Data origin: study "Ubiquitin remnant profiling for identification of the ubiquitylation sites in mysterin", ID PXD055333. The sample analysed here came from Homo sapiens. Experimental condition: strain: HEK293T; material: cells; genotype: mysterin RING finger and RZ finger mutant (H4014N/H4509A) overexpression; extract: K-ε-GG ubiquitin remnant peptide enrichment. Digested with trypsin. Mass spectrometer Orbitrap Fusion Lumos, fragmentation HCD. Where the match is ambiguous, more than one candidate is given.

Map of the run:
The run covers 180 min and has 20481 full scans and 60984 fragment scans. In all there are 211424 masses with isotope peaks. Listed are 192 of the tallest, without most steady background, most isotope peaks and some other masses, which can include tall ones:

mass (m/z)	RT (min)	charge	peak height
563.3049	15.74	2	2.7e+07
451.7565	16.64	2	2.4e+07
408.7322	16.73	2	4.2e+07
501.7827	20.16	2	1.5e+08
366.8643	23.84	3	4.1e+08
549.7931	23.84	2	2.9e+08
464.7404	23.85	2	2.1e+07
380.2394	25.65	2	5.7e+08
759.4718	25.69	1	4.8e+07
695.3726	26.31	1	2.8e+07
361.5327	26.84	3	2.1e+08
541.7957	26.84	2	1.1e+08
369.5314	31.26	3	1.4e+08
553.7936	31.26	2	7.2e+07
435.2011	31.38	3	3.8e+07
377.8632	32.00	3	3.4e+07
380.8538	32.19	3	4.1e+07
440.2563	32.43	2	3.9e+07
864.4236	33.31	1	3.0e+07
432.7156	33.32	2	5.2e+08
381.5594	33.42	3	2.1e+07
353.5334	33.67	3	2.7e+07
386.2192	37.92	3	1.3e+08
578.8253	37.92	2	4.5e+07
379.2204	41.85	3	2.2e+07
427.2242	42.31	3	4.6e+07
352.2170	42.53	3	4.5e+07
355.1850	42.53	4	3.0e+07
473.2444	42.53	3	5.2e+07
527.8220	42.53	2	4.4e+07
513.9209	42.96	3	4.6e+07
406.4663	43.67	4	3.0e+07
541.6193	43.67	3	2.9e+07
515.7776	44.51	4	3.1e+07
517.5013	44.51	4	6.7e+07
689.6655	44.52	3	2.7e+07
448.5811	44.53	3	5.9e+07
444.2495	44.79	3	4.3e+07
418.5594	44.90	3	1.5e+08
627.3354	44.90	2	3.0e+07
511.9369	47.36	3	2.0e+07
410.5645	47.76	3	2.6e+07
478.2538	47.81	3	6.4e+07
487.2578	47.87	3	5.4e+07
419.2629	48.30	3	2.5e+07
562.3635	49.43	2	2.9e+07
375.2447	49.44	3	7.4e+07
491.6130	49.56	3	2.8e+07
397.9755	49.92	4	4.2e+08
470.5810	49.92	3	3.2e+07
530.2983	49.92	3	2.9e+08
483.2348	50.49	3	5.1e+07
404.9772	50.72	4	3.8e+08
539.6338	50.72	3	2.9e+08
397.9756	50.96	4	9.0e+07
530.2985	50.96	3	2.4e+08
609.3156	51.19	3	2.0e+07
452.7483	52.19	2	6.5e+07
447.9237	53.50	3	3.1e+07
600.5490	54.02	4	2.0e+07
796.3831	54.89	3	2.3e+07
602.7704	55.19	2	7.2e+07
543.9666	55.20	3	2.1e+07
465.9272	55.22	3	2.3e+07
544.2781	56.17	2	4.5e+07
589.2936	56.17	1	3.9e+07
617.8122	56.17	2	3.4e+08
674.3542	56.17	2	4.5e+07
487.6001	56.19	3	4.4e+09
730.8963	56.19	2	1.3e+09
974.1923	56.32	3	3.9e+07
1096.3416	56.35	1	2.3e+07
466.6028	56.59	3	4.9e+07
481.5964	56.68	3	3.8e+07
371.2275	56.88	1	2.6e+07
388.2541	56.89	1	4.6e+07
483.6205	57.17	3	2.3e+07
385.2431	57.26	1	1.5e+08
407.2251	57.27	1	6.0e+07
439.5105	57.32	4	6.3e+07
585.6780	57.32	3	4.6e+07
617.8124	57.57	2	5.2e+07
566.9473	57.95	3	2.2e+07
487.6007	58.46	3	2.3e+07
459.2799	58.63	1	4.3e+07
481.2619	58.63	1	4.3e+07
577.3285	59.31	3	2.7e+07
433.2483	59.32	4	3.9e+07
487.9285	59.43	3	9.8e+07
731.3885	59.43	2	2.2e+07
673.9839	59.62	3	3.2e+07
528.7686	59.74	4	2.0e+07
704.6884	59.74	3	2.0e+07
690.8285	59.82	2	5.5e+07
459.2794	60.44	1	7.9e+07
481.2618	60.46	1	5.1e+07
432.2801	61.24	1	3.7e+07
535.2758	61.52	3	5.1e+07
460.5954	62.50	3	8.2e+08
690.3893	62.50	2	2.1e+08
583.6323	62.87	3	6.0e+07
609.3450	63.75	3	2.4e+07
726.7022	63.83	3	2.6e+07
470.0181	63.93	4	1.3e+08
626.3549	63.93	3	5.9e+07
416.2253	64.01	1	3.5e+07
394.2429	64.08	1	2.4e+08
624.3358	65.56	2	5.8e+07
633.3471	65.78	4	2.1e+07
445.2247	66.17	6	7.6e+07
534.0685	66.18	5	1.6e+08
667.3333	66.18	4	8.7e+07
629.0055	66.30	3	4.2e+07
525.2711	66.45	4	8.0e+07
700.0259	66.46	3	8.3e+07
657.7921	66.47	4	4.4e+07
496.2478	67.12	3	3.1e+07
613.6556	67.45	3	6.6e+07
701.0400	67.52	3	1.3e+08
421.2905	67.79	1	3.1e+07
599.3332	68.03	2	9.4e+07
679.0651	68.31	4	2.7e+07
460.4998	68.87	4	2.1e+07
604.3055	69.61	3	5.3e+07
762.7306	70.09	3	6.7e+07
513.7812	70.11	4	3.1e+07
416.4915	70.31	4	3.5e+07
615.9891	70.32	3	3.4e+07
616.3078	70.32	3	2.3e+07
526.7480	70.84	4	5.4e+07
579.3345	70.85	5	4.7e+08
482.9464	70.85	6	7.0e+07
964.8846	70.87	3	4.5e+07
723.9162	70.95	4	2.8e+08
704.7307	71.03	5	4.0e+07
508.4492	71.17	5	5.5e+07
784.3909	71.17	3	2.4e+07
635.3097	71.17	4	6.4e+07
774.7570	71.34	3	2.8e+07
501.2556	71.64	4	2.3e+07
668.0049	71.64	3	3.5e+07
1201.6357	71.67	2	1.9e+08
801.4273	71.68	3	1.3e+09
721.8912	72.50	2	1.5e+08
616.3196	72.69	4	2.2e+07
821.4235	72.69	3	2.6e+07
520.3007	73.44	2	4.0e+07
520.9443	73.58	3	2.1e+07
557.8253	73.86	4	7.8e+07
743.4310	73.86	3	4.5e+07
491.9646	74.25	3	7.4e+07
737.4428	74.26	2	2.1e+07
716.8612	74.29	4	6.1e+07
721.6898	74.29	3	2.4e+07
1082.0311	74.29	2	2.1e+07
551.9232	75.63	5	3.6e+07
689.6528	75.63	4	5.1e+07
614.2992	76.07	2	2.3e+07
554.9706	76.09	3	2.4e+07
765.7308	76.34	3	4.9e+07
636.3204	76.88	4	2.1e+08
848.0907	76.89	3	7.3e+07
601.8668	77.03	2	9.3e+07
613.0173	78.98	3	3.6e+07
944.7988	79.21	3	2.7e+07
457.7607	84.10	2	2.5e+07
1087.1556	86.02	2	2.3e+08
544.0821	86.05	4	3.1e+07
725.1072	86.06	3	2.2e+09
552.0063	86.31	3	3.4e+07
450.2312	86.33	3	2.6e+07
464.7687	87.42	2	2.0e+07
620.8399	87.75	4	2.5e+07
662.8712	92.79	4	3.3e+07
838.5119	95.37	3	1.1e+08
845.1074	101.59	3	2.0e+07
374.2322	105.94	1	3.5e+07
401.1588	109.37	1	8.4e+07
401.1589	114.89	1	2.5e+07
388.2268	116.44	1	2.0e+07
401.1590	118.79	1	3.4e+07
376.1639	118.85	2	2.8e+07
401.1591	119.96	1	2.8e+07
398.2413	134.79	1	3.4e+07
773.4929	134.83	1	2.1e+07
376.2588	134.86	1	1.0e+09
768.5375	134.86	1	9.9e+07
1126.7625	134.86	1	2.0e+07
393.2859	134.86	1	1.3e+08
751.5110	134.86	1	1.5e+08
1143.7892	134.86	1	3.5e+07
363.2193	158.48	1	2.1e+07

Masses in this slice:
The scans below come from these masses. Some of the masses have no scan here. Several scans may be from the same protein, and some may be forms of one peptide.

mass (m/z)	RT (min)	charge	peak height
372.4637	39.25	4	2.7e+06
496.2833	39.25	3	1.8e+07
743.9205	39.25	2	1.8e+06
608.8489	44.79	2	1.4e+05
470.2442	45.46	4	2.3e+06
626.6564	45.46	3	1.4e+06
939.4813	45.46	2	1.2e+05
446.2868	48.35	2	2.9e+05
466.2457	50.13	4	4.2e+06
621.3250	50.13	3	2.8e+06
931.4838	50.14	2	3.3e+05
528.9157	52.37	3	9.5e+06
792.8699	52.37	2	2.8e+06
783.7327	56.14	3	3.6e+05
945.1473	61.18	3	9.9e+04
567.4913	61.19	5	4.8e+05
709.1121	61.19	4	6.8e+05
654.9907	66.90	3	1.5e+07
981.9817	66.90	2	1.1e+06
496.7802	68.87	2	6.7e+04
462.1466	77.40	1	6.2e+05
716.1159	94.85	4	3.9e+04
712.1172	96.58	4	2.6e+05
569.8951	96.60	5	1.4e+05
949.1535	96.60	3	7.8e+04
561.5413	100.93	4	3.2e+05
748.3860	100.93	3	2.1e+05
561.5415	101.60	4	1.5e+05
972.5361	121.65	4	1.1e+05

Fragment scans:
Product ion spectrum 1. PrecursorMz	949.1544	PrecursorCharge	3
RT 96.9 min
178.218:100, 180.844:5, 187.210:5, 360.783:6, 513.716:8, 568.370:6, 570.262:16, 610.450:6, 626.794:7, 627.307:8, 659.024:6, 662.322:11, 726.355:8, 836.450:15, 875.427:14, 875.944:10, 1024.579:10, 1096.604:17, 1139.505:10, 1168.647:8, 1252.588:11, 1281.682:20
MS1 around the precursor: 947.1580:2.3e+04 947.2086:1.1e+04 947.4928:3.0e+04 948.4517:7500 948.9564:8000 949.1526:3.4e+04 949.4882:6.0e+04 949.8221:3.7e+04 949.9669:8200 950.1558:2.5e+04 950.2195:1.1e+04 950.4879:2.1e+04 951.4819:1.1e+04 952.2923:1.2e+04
Labelled peaks:
ion	m/z
b8²⁺	513.716
b9²⁺	570.262
b10²⁺	626.794
b11²⁺	662.322
b12²⁺	726.355
y7	836.450
b15²⁺	875.427
y9	1096.604
b9	1139.505
b10	1252.588
y11	1281.682
Plausible peptides:
#1 WFHEHSAMLLAQLNAFLSK(gg)SSVSK (prob. 90%)

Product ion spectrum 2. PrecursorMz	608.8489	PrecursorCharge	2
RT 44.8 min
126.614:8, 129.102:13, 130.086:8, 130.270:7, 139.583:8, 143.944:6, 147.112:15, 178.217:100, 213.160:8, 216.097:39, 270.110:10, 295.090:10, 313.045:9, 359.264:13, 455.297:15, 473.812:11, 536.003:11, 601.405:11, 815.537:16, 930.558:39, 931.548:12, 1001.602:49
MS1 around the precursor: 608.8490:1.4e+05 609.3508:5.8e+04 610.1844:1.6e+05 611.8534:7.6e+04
Labelled peaks:
ion	m/z
y1-H2O	129.102
y1-NH3	130.086
y1	147.112
int(LV)	213.160
b2	216.097
b3-NH3	270.110
y3	359.264
int(K(gg)LV)	455.297
y4	601.405
y6	815.537
y7	930.558
y8	1001.602
Plausible peptides:
#1 TNADTIK(gg)LVK (prob. 99%)

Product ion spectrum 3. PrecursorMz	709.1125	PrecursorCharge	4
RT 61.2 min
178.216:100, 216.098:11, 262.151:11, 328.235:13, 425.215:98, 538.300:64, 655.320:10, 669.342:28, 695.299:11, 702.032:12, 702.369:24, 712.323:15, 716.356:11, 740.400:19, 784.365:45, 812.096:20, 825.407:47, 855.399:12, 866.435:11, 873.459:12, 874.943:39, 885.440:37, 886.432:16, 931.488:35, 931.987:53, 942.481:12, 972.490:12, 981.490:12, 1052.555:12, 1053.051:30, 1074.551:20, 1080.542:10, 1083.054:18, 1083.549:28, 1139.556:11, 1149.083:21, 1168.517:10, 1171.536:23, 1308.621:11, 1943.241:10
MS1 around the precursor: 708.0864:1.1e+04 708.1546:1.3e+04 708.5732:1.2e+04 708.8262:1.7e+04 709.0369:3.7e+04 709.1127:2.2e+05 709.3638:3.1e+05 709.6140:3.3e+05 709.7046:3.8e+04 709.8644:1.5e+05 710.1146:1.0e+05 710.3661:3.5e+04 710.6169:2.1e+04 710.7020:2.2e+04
Labelled peaks:
ion	m/z
b3	216.098
y2	262.151
y3	425.215
y4	538.300
y5	669.342
y17³⁺	702.032
y17³⁺ 13C	702.369
b8-H2O	712.323
y6	784.365
y14²⁺	825.407
y7	855.399
y15-NH3²⁺	866.435
y22³⁺	873.459
y15²⁺	874.943
y16²⁺	931.488
y16²⁺ 13C	931.987
b9	972.490
y17²⁺	1052.555
b20-NH3²⁺	1074.551
b20²⁺	1083.054
b20²⁺ 13C	1083.549
b21-H2O²⁺	1139.556
y11	1171.536
y12	1308.621
Plausible peptides:
#1 GGTNADTIK(gg)LVK(gg)VHGGTTADMIYSR (prob. 90%)

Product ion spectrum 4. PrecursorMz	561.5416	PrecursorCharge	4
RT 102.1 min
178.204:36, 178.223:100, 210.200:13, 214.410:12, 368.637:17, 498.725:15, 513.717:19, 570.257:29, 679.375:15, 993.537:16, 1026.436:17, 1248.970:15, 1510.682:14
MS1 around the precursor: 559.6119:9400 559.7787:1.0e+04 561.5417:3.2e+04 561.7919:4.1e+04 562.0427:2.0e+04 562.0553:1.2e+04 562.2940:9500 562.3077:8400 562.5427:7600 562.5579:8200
Relative to scan 1, the neutral mass is about 602.30 Da lighter. The peaks in common include scan 1's b8²⁺ and b9²⁺. Moved by the same mass: that scan's y11 to 679.375 (y6 here).
Labelled peaks:
ion	m/z
b8²⁺	513.717
b9²⁺	570.257
y6	679.375
b8	1026.436
Plausible peptides:
#1 WFHEHSAMLLAQLNAFLSK (prob. 60%)
#2 anything else (prob. 40%)

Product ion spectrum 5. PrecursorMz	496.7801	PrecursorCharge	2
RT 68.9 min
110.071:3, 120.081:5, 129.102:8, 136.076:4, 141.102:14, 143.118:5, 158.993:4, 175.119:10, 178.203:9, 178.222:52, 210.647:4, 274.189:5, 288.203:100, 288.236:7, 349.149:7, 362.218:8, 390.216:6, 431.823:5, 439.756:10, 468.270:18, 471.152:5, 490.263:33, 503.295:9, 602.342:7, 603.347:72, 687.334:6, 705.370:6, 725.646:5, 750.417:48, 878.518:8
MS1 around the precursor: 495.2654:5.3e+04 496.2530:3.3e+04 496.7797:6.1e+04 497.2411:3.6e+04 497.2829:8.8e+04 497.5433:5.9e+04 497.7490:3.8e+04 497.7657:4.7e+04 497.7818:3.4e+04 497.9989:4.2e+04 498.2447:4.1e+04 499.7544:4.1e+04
Labelled peaks:
ion	m/z
immonium F	120.081
y1	175.119
y2	288.203
a2	362.218
b2	390.216
y4	490.263
b3	503.295
y5	603.347
y6	750.417
Plausible peptides:
#1 K(gg)FLSDLR (prob. 99%)

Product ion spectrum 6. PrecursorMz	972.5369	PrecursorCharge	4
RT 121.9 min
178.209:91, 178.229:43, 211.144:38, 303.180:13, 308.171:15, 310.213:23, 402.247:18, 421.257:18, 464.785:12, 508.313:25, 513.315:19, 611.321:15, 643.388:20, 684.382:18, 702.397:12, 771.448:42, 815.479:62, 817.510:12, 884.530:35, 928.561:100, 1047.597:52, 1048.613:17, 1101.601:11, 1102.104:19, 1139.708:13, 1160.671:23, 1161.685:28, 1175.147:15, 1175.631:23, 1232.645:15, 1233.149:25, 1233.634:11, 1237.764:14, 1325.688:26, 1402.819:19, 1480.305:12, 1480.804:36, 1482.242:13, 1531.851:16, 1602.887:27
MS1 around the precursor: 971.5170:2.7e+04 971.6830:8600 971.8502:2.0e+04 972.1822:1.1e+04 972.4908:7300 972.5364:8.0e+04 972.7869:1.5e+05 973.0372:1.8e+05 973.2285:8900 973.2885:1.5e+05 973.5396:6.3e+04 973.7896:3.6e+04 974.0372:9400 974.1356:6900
Labelled peaks:
ion	m/z
int(LP)	211.144
y2	303.180
b3	308.171
int(PLV)	310.213
y3	402.247
b4	421.257
b9²⁺	464.785
int(PPSLI)	508.313
b10²⁺	513.315
int(PLVWD)	611.321
y5	643.388
b7-H2O	684.382
b7	702.397
y6	771.448
b8	815.479
y7	884.530
b9	928.561
y8	1047.597
y18²⁺	1101.601
y18²⁺ 13C	1102.104
y9	1160.671
y19²⁺	1175.147
y20²⁺	1232.645
y20²⁺ 13C	1233.149
b12	1237.764
y21²⁺	1325.688
y10	1402.819
y24²⁺	1480.305
y24²⁺ 13C	1480.804
y11	1531.851
y12	1602.887
Plausible peptides:
#1 VHALPPSLIPLVWDFGQLSDVAEK(gg)LYIQQIVQR (prob. 99%)

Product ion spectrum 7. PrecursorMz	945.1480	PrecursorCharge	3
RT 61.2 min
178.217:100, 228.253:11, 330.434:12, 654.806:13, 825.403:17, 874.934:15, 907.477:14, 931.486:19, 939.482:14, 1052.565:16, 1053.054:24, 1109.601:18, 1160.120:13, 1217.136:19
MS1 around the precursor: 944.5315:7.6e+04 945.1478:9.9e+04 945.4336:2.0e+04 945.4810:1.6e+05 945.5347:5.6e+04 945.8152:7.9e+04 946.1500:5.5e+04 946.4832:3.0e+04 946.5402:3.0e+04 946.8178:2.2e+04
Labelled peaks:
ion	m/z
y12²⁺	654.806
y14²⁺	825.403
y15²⁺	874.934
y16²⁺	931.486
b17²⁺	939.482
y17²⁺	1052.565
y20²⁺	1217.136
Plausible peptides:
#1 GGTNADTIK(gg)LVK(gg)VHGGTTADMIYSR (prob. 40%)
#2 anything else (prob. 60%)

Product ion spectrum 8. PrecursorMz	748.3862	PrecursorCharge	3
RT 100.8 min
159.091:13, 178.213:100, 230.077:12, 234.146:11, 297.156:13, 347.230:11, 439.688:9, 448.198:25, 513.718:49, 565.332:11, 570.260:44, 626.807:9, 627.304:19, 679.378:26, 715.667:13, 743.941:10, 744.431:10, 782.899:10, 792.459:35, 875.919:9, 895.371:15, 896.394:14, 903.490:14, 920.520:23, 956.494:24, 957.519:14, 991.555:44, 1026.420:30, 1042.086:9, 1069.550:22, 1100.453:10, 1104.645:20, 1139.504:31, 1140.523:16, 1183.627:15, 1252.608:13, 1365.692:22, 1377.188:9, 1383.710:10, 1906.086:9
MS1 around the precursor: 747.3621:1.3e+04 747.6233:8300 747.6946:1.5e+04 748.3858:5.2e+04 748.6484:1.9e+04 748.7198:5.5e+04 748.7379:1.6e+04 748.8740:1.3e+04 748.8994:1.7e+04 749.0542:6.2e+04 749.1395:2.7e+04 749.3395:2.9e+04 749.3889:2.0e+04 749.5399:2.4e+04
Relative to scan 1, the neutral mass is about 602.30 Da lighter. The peaks in common include that scan's b8²⁺, b9, b9²⁺, b10 and b10²⁺. Shifted by that mass: scan 1's y7 to 234.146 (y2 here), y11 to 679.378 (y6 here).
Labelled peaks:
ion	m/z
immonium W	159.091
y2	234.146
y3	347.230
b7²⁺	448.198
b8²⁺	513.718
y5	565.332
b9²⁺	570.260
b10²⁺	626.807
y6	679.378
b13²⁺	782.899
y7	792.459
b7	895.371
y8-NH3	903.490
y8	920.520
y9	991.555
b8	1026.420
y10	1104.645
b9	1139.504
b10	1252.608
Plausible peptides:
#1 WFHEHSAMLLAQLNAFLSK (prob. 99%)

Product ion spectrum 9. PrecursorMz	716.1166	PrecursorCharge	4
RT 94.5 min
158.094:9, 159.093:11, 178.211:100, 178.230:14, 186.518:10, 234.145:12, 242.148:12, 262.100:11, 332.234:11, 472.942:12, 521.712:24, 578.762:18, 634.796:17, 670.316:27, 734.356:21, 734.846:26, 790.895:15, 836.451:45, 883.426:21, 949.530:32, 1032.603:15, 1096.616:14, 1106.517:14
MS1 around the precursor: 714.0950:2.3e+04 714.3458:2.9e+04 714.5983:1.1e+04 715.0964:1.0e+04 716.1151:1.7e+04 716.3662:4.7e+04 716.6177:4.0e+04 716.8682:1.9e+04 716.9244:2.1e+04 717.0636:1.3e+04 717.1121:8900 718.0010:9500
Against scan 1, the neutral mass is about 16.00 Da heavier. Shared peaks include that scan's y7 and y9. Moved by the same mass, divided by the ion's charge: that scan's b8²⁺ to 521.712, b10²⁺ to 634.796, b11²⁺ to 670.316, b12²⁺ to 734.356, b15²⁺ to 883.426.
Labelled peaks:
ion	m/z
immonium W	159.093
y2	234.145
int(QL)	242.148
b8²⁺	521.712
b10²⁺	634.796
b11²⁺	670.316
b12²⁺	734.356
b13²⁺	790.895
y7	836.451
b15²⁺	883.426
y8	949.530
y9	1096.616
Plausible peptides:
#1 WFHEHSAM(ox)LLAQLNAFLSK(gg)SSVSK (prob. 90%)

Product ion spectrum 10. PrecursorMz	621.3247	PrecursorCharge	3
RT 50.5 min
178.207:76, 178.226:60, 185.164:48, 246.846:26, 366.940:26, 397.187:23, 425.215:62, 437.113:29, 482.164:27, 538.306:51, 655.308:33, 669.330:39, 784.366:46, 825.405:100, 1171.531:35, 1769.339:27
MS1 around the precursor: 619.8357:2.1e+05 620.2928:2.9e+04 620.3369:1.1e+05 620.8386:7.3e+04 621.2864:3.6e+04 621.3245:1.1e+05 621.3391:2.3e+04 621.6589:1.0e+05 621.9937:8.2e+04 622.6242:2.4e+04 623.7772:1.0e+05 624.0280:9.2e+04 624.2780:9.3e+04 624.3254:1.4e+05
Relative to scan 3, the neutral mass is about 971.47 Da lighter. Shared peaks include scan 3's y3, y4, y5, y6, y11 and y14²⁺.
Labelled peaks:
ion	m/z
a2	185.164
y3	425.215
y4	538.306
y5	669.330
y6	784.366
y14²⁺	825.405
y11	1171.531
Plausible peptides:
#1 LVK(gg)VHGGTTADMIYSR (prob. 90%)

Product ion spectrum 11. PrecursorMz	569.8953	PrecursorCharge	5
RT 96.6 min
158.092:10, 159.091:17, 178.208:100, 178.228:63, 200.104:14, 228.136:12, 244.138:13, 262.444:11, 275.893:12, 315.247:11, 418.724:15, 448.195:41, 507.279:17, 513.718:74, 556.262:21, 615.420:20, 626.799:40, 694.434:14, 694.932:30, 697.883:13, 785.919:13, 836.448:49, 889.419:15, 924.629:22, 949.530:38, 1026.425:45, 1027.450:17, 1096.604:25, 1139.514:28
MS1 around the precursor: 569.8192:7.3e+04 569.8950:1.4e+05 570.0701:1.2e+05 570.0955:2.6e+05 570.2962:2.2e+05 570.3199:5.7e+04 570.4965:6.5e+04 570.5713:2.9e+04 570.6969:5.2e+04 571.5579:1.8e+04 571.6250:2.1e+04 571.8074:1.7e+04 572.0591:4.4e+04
The same neutral mass as scan 1, at another charge and at about the same time. The peaks in common include that scan's b8²⁺, b9, b10²⁺, y7 and y9.
Labelled peaks:
ion	m/z
immonium W	159.091
int(AQ)	200.104
int(LN)	228.136
y7²⁺	418.724
b7²⁺	448.195
y5	507.279
b8²⁺	513.718
b10²⁺	626.799
y12²⁺	697.883
y7	836.448
y8	949.530
b8	1026.425
y9	1096.604
b9	1139.514
Plausible peptides:
#1 WFHEHSAMLLAQLNAFLSK(gg)SSVSK (prob. 90%)

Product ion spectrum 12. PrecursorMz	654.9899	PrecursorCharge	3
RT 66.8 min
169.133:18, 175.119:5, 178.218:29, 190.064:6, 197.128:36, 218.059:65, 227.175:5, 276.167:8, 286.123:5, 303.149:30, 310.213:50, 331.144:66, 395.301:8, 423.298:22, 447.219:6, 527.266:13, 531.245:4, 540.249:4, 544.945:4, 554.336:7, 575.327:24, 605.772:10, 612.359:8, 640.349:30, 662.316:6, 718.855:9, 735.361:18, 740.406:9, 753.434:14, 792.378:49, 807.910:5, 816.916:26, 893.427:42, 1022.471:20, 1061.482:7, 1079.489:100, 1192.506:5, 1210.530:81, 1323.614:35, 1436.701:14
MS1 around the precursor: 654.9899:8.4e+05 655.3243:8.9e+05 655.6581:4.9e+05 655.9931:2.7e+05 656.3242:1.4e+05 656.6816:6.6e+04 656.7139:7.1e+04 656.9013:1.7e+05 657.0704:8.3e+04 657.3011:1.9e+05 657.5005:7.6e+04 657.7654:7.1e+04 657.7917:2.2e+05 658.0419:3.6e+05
Labelled peaks:
ion	m/z
int(PV-CO)	169.133
y1	175.119
a2	190.064
int(PV)	197.128
b2	218.059
int(II)	227.175
y2	276.167
a3	303.149
int(IPV)	310.213
b3	331.144
int(IPVI)	423.298
y7²⁺	447.219
b5	527.266
y9-H2O²⁺	531.245
y9²⁺	540.249
y14³⁺	544.945
int(PVIIM)	554.336
y4	575.327
y10²⁺	605.772
b6	640.349
y11²⁺	662.316
y12²⁺	718.855
y5	735.361
b7	753.434
y6	792.378
y14-H2O²⁺	807.910
y14²⁺	816.916
y7	893.427
y8	1022.471
y9-H2O	1061.482
y9	1079.489
y10	1210.530
y11	1323.614
y12	1436.701
Plausible peptides:
#1 C(cam)GIPVIIMGETGC(cam)GK(gg)TR (prob. 99%)

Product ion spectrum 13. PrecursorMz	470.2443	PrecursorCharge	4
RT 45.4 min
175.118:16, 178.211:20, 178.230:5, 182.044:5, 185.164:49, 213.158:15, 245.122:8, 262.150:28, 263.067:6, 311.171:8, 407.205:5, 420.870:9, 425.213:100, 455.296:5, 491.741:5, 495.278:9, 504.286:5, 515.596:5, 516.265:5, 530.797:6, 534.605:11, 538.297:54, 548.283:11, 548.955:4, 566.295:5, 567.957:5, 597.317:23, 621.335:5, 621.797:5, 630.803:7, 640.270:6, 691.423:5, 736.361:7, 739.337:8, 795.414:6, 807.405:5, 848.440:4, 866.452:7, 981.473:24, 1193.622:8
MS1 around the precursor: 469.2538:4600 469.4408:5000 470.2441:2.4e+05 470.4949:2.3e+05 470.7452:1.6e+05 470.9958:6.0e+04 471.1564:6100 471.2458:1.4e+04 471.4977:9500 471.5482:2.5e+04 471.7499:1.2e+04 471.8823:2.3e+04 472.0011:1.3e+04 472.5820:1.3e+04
Against scan 3, the neutral mass is about 955.47 Da lighter. Recurring here: scan 3's y2, y3 and y4.
Labelled peaks:
ion	m/z
y1	175.118
a2	185.164
b2	213.158
y2-NH3	245.122
y2	262.150
int(DM(ox))	263.067
y3-H2O	407.205
y3	425.213
b3	455.296
b9-H2O²⁺	495.278
b9²⁺	504.286
b10-H2O²⁺	530.797
y4	538.297
b11²⁺	597.317
y5-CH4SO	621.335
b5	691.423
y6-CH4SO	736.361
b11	1193.622
Plausible peptides:
#1 LVK(gg)VHGGTTADM(ox)IYSR (prob. 99%)

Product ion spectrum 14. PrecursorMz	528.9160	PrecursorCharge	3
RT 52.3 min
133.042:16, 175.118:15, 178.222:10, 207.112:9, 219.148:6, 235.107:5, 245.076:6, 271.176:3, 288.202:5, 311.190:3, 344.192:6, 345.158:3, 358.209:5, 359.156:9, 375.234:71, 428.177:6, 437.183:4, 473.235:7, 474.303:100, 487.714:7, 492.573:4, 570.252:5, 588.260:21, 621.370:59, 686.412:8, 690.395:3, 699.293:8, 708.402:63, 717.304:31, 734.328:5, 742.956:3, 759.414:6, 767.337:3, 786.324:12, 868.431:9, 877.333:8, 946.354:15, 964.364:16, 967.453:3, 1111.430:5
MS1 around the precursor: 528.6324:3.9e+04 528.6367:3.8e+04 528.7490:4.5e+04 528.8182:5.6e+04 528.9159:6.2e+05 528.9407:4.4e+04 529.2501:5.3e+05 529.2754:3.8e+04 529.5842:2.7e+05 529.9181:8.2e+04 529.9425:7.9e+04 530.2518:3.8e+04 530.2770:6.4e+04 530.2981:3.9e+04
Labelled peaks:
ion	m/z
immonium C(cam)	133.042
y1	175.118
int(SF-CO)	207.112
int(SF)	235.107
int(ED)	245.076
y2-NH3	271.176
y2	288.202
y5²⁺	311.190
b2	344.192
y3-NH3	358.209
b5²⁺	359.156
y3	375.234
b3	473.235
y4	474.303
b4-H2O	570.252
b4	588.260
y5	621.370
y6-H2O	690.395
b5-H2O	699.293
y6	708.402
b5	717.304
y7	868.431
b6	877.333
b7-H2O	946.354
b7	964.364
b8	1111.430
Plausible peptides:
#1 K(gg)TEDEC(cam)SFVSLR (prob. 99%)

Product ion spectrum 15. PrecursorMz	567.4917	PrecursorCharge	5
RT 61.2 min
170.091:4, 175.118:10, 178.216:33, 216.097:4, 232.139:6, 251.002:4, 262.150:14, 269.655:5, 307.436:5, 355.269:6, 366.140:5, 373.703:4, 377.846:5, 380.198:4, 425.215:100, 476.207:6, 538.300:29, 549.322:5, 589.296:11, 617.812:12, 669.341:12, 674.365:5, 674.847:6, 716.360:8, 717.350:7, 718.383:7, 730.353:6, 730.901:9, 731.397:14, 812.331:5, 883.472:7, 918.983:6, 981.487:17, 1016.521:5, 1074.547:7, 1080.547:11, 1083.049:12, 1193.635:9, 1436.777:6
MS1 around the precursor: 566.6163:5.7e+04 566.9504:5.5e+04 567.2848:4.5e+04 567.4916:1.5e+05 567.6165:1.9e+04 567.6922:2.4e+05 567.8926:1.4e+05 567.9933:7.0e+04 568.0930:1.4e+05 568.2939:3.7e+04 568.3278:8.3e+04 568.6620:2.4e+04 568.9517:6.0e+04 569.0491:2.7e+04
Labelled peaks:
ion	m/z
y1	175.118
b3	216.097
y2	262.150
y4²⁺	269.655
y3	425.215
y4	538.300
y5	669.341
b19-H2O²⁺	1016.521
b20-NH3²⁺	1074.547
b20²⁺	1083.049
Plausible peptides:
#1 GGTNADTIK(gg)LVK(gg)VHGGTTADMIYSR (prob. 25%)
#2 anything else (prob. 75%)

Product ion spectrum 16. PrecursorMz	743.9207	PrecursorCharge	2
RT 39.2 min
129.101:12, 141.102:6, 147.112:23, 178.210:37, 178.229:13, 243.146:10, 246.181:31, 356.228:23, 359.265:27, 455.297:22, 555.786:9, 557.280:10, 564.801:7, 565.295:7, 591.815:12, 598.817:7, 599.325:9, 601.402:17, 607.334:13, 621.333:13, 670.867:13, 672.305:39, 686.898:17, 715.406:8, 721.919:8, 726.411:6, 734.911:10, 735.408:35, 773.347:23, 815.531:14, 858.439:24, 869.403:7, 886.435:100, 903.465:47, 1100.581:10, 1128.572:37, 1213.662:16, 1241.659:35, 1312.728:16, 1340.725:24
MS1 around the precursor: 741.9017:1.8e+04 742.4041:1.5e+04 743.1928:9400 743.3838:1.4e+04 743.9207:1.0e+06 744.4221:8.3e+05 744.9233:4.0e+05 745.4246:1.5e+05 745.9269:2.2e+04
Relative to scan 2, the neutral mass is about 270.14 Da heavier. Shared peaks include scan 2's y1, y3, y4 and y6.
Labelled peaks:
ion	m/z
y1-H2O	129.101
y1	147.112
y2	246.181
int(IK(gg))	356.228
y3	359.265
int(K(gg)LV)	455.297
b10-H2O²⁺	555.786
b6	557.280
y4	601.402
b11²⁺	621.333
b12²⁺	670.867
b7	672.305
parent-H2O²⁺	734.911
parent-NH3²⁺	735.408
b8	773.347
y6	815.531
a9	858.439
b9-NH3	869.403
b9	886.435
a10	1100.581
b10	1128.572
a11	1213.662
b11	1241.659
y12-H2O	1312.728
b12	1340.725
Plausible peptides:
#1 RGGTNADTIK(gg)LVK (prob. 99%)

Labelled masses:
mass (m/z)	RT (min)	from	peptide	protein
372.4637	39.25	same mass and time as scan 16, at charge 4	RGGTNADTIK(gg)LVK	RNF213
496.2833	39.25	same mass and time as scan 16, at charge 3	RGGTNADTIK(gg)LVK	RNF213
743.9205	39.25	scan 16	RGGTNADTIK(gg)LVK	RNF213
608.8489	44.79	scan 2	TNADTIK(gg)LVK	RNF213
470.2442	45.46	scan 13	LVK(gg)VHGGTTADM(ox)IYSR	RNF213
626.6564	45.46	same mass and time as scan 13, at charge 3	LVK(gg)VHGGTTADM(ox)IYSR	RNF213
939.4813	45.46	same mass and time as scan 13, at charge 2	LVK(gg)VHGGTTADM(ox)IYSR	RNF213
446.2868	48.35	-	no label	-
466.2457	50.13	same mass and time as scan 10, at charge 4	LVK(gg)VHGGTTADMIYSR	RNF213
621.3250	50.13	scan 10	LVK(gg)VHGGTTADMIYSR	RNF213
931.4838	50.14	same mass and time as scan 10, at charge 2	LVK(gg)VHGGTTADMIYSR	RNF213
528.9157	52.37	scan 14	K(gg)TEDEC(cam)SFVSLR	RNF213
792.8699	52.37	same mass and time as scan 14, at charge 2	K(gg)TEDEC(cam)SFVSLR	RNF213
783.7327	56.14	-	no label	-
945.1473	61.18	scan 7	GGTNADTIK(gg)LVK(gg)VHGGTTADMIYSR (only a guess)	RNF213, if the peptide is right
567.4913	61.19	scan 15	GGTNADTIK(gg)LVK(gg)VHGGTTADMIYSR (only a guess)	RNF213, if the peptide is right
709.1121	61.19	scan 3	GGTNADTIK(gg)LVK(gg)VHGGTTADMIYSR	RNF213
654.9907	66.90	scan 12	C(cam)GIPVIIMGETGC(cam)GK(gg)TR	RNF213
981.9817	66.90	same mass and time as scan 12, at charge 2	C(cam)GIPVIIMGETGC(cam)GK(gg)TR	RNF213
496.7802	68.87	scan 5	K(gg)FLSDLR	RNF213 (or a close relative)
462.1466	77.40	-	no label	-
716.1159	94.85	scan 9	WFHEHSAM(ox)LLAQLNAFLSK(gg)SSVSK	RNF213
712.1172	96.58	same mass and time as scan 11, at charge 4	WFHEHSAMLLAQLNAFLSK(gg)SSVSK	RNF213
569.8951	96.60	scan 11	WFHEHSAMLLAQLNAFLSK(gg)SSVSK	RNF213
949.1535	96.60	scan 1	WFHEHSAMLLAQLNAFLSK(gg)SSVSK	RNF213
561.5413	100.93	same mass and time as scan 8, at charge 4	WFHEHSAMLLAQLNAFLSK	RNF213
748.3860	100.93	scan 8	WFHEHSAMLLAQLNAFLSK	RNF213
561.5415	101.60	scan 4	WFHEHSAMLLAQLNAFLSK (uncertain)	RNF213, if the peptide is right
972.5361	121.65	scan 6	VHALPPSLIPLVWDFGQLSDVAEK(gg)LYIQQIVQR	RNF213

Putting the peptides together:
- Scans 1, 2, 3, 5, 6, 8, 9, 10, 11, 12, 13, 14 and 16: 10 peptides of E3 ubiquitin-protein ligase RNF213 (RNF213, Q63HN8). These scans cover residues 2412-2428, 2431-2463, 2568-2600, 2628-2639 and 2650-2673 of its 5207 residues. 1 of the peptides could also come from a close relative. Scans 4, 7 and 15 may belong here too.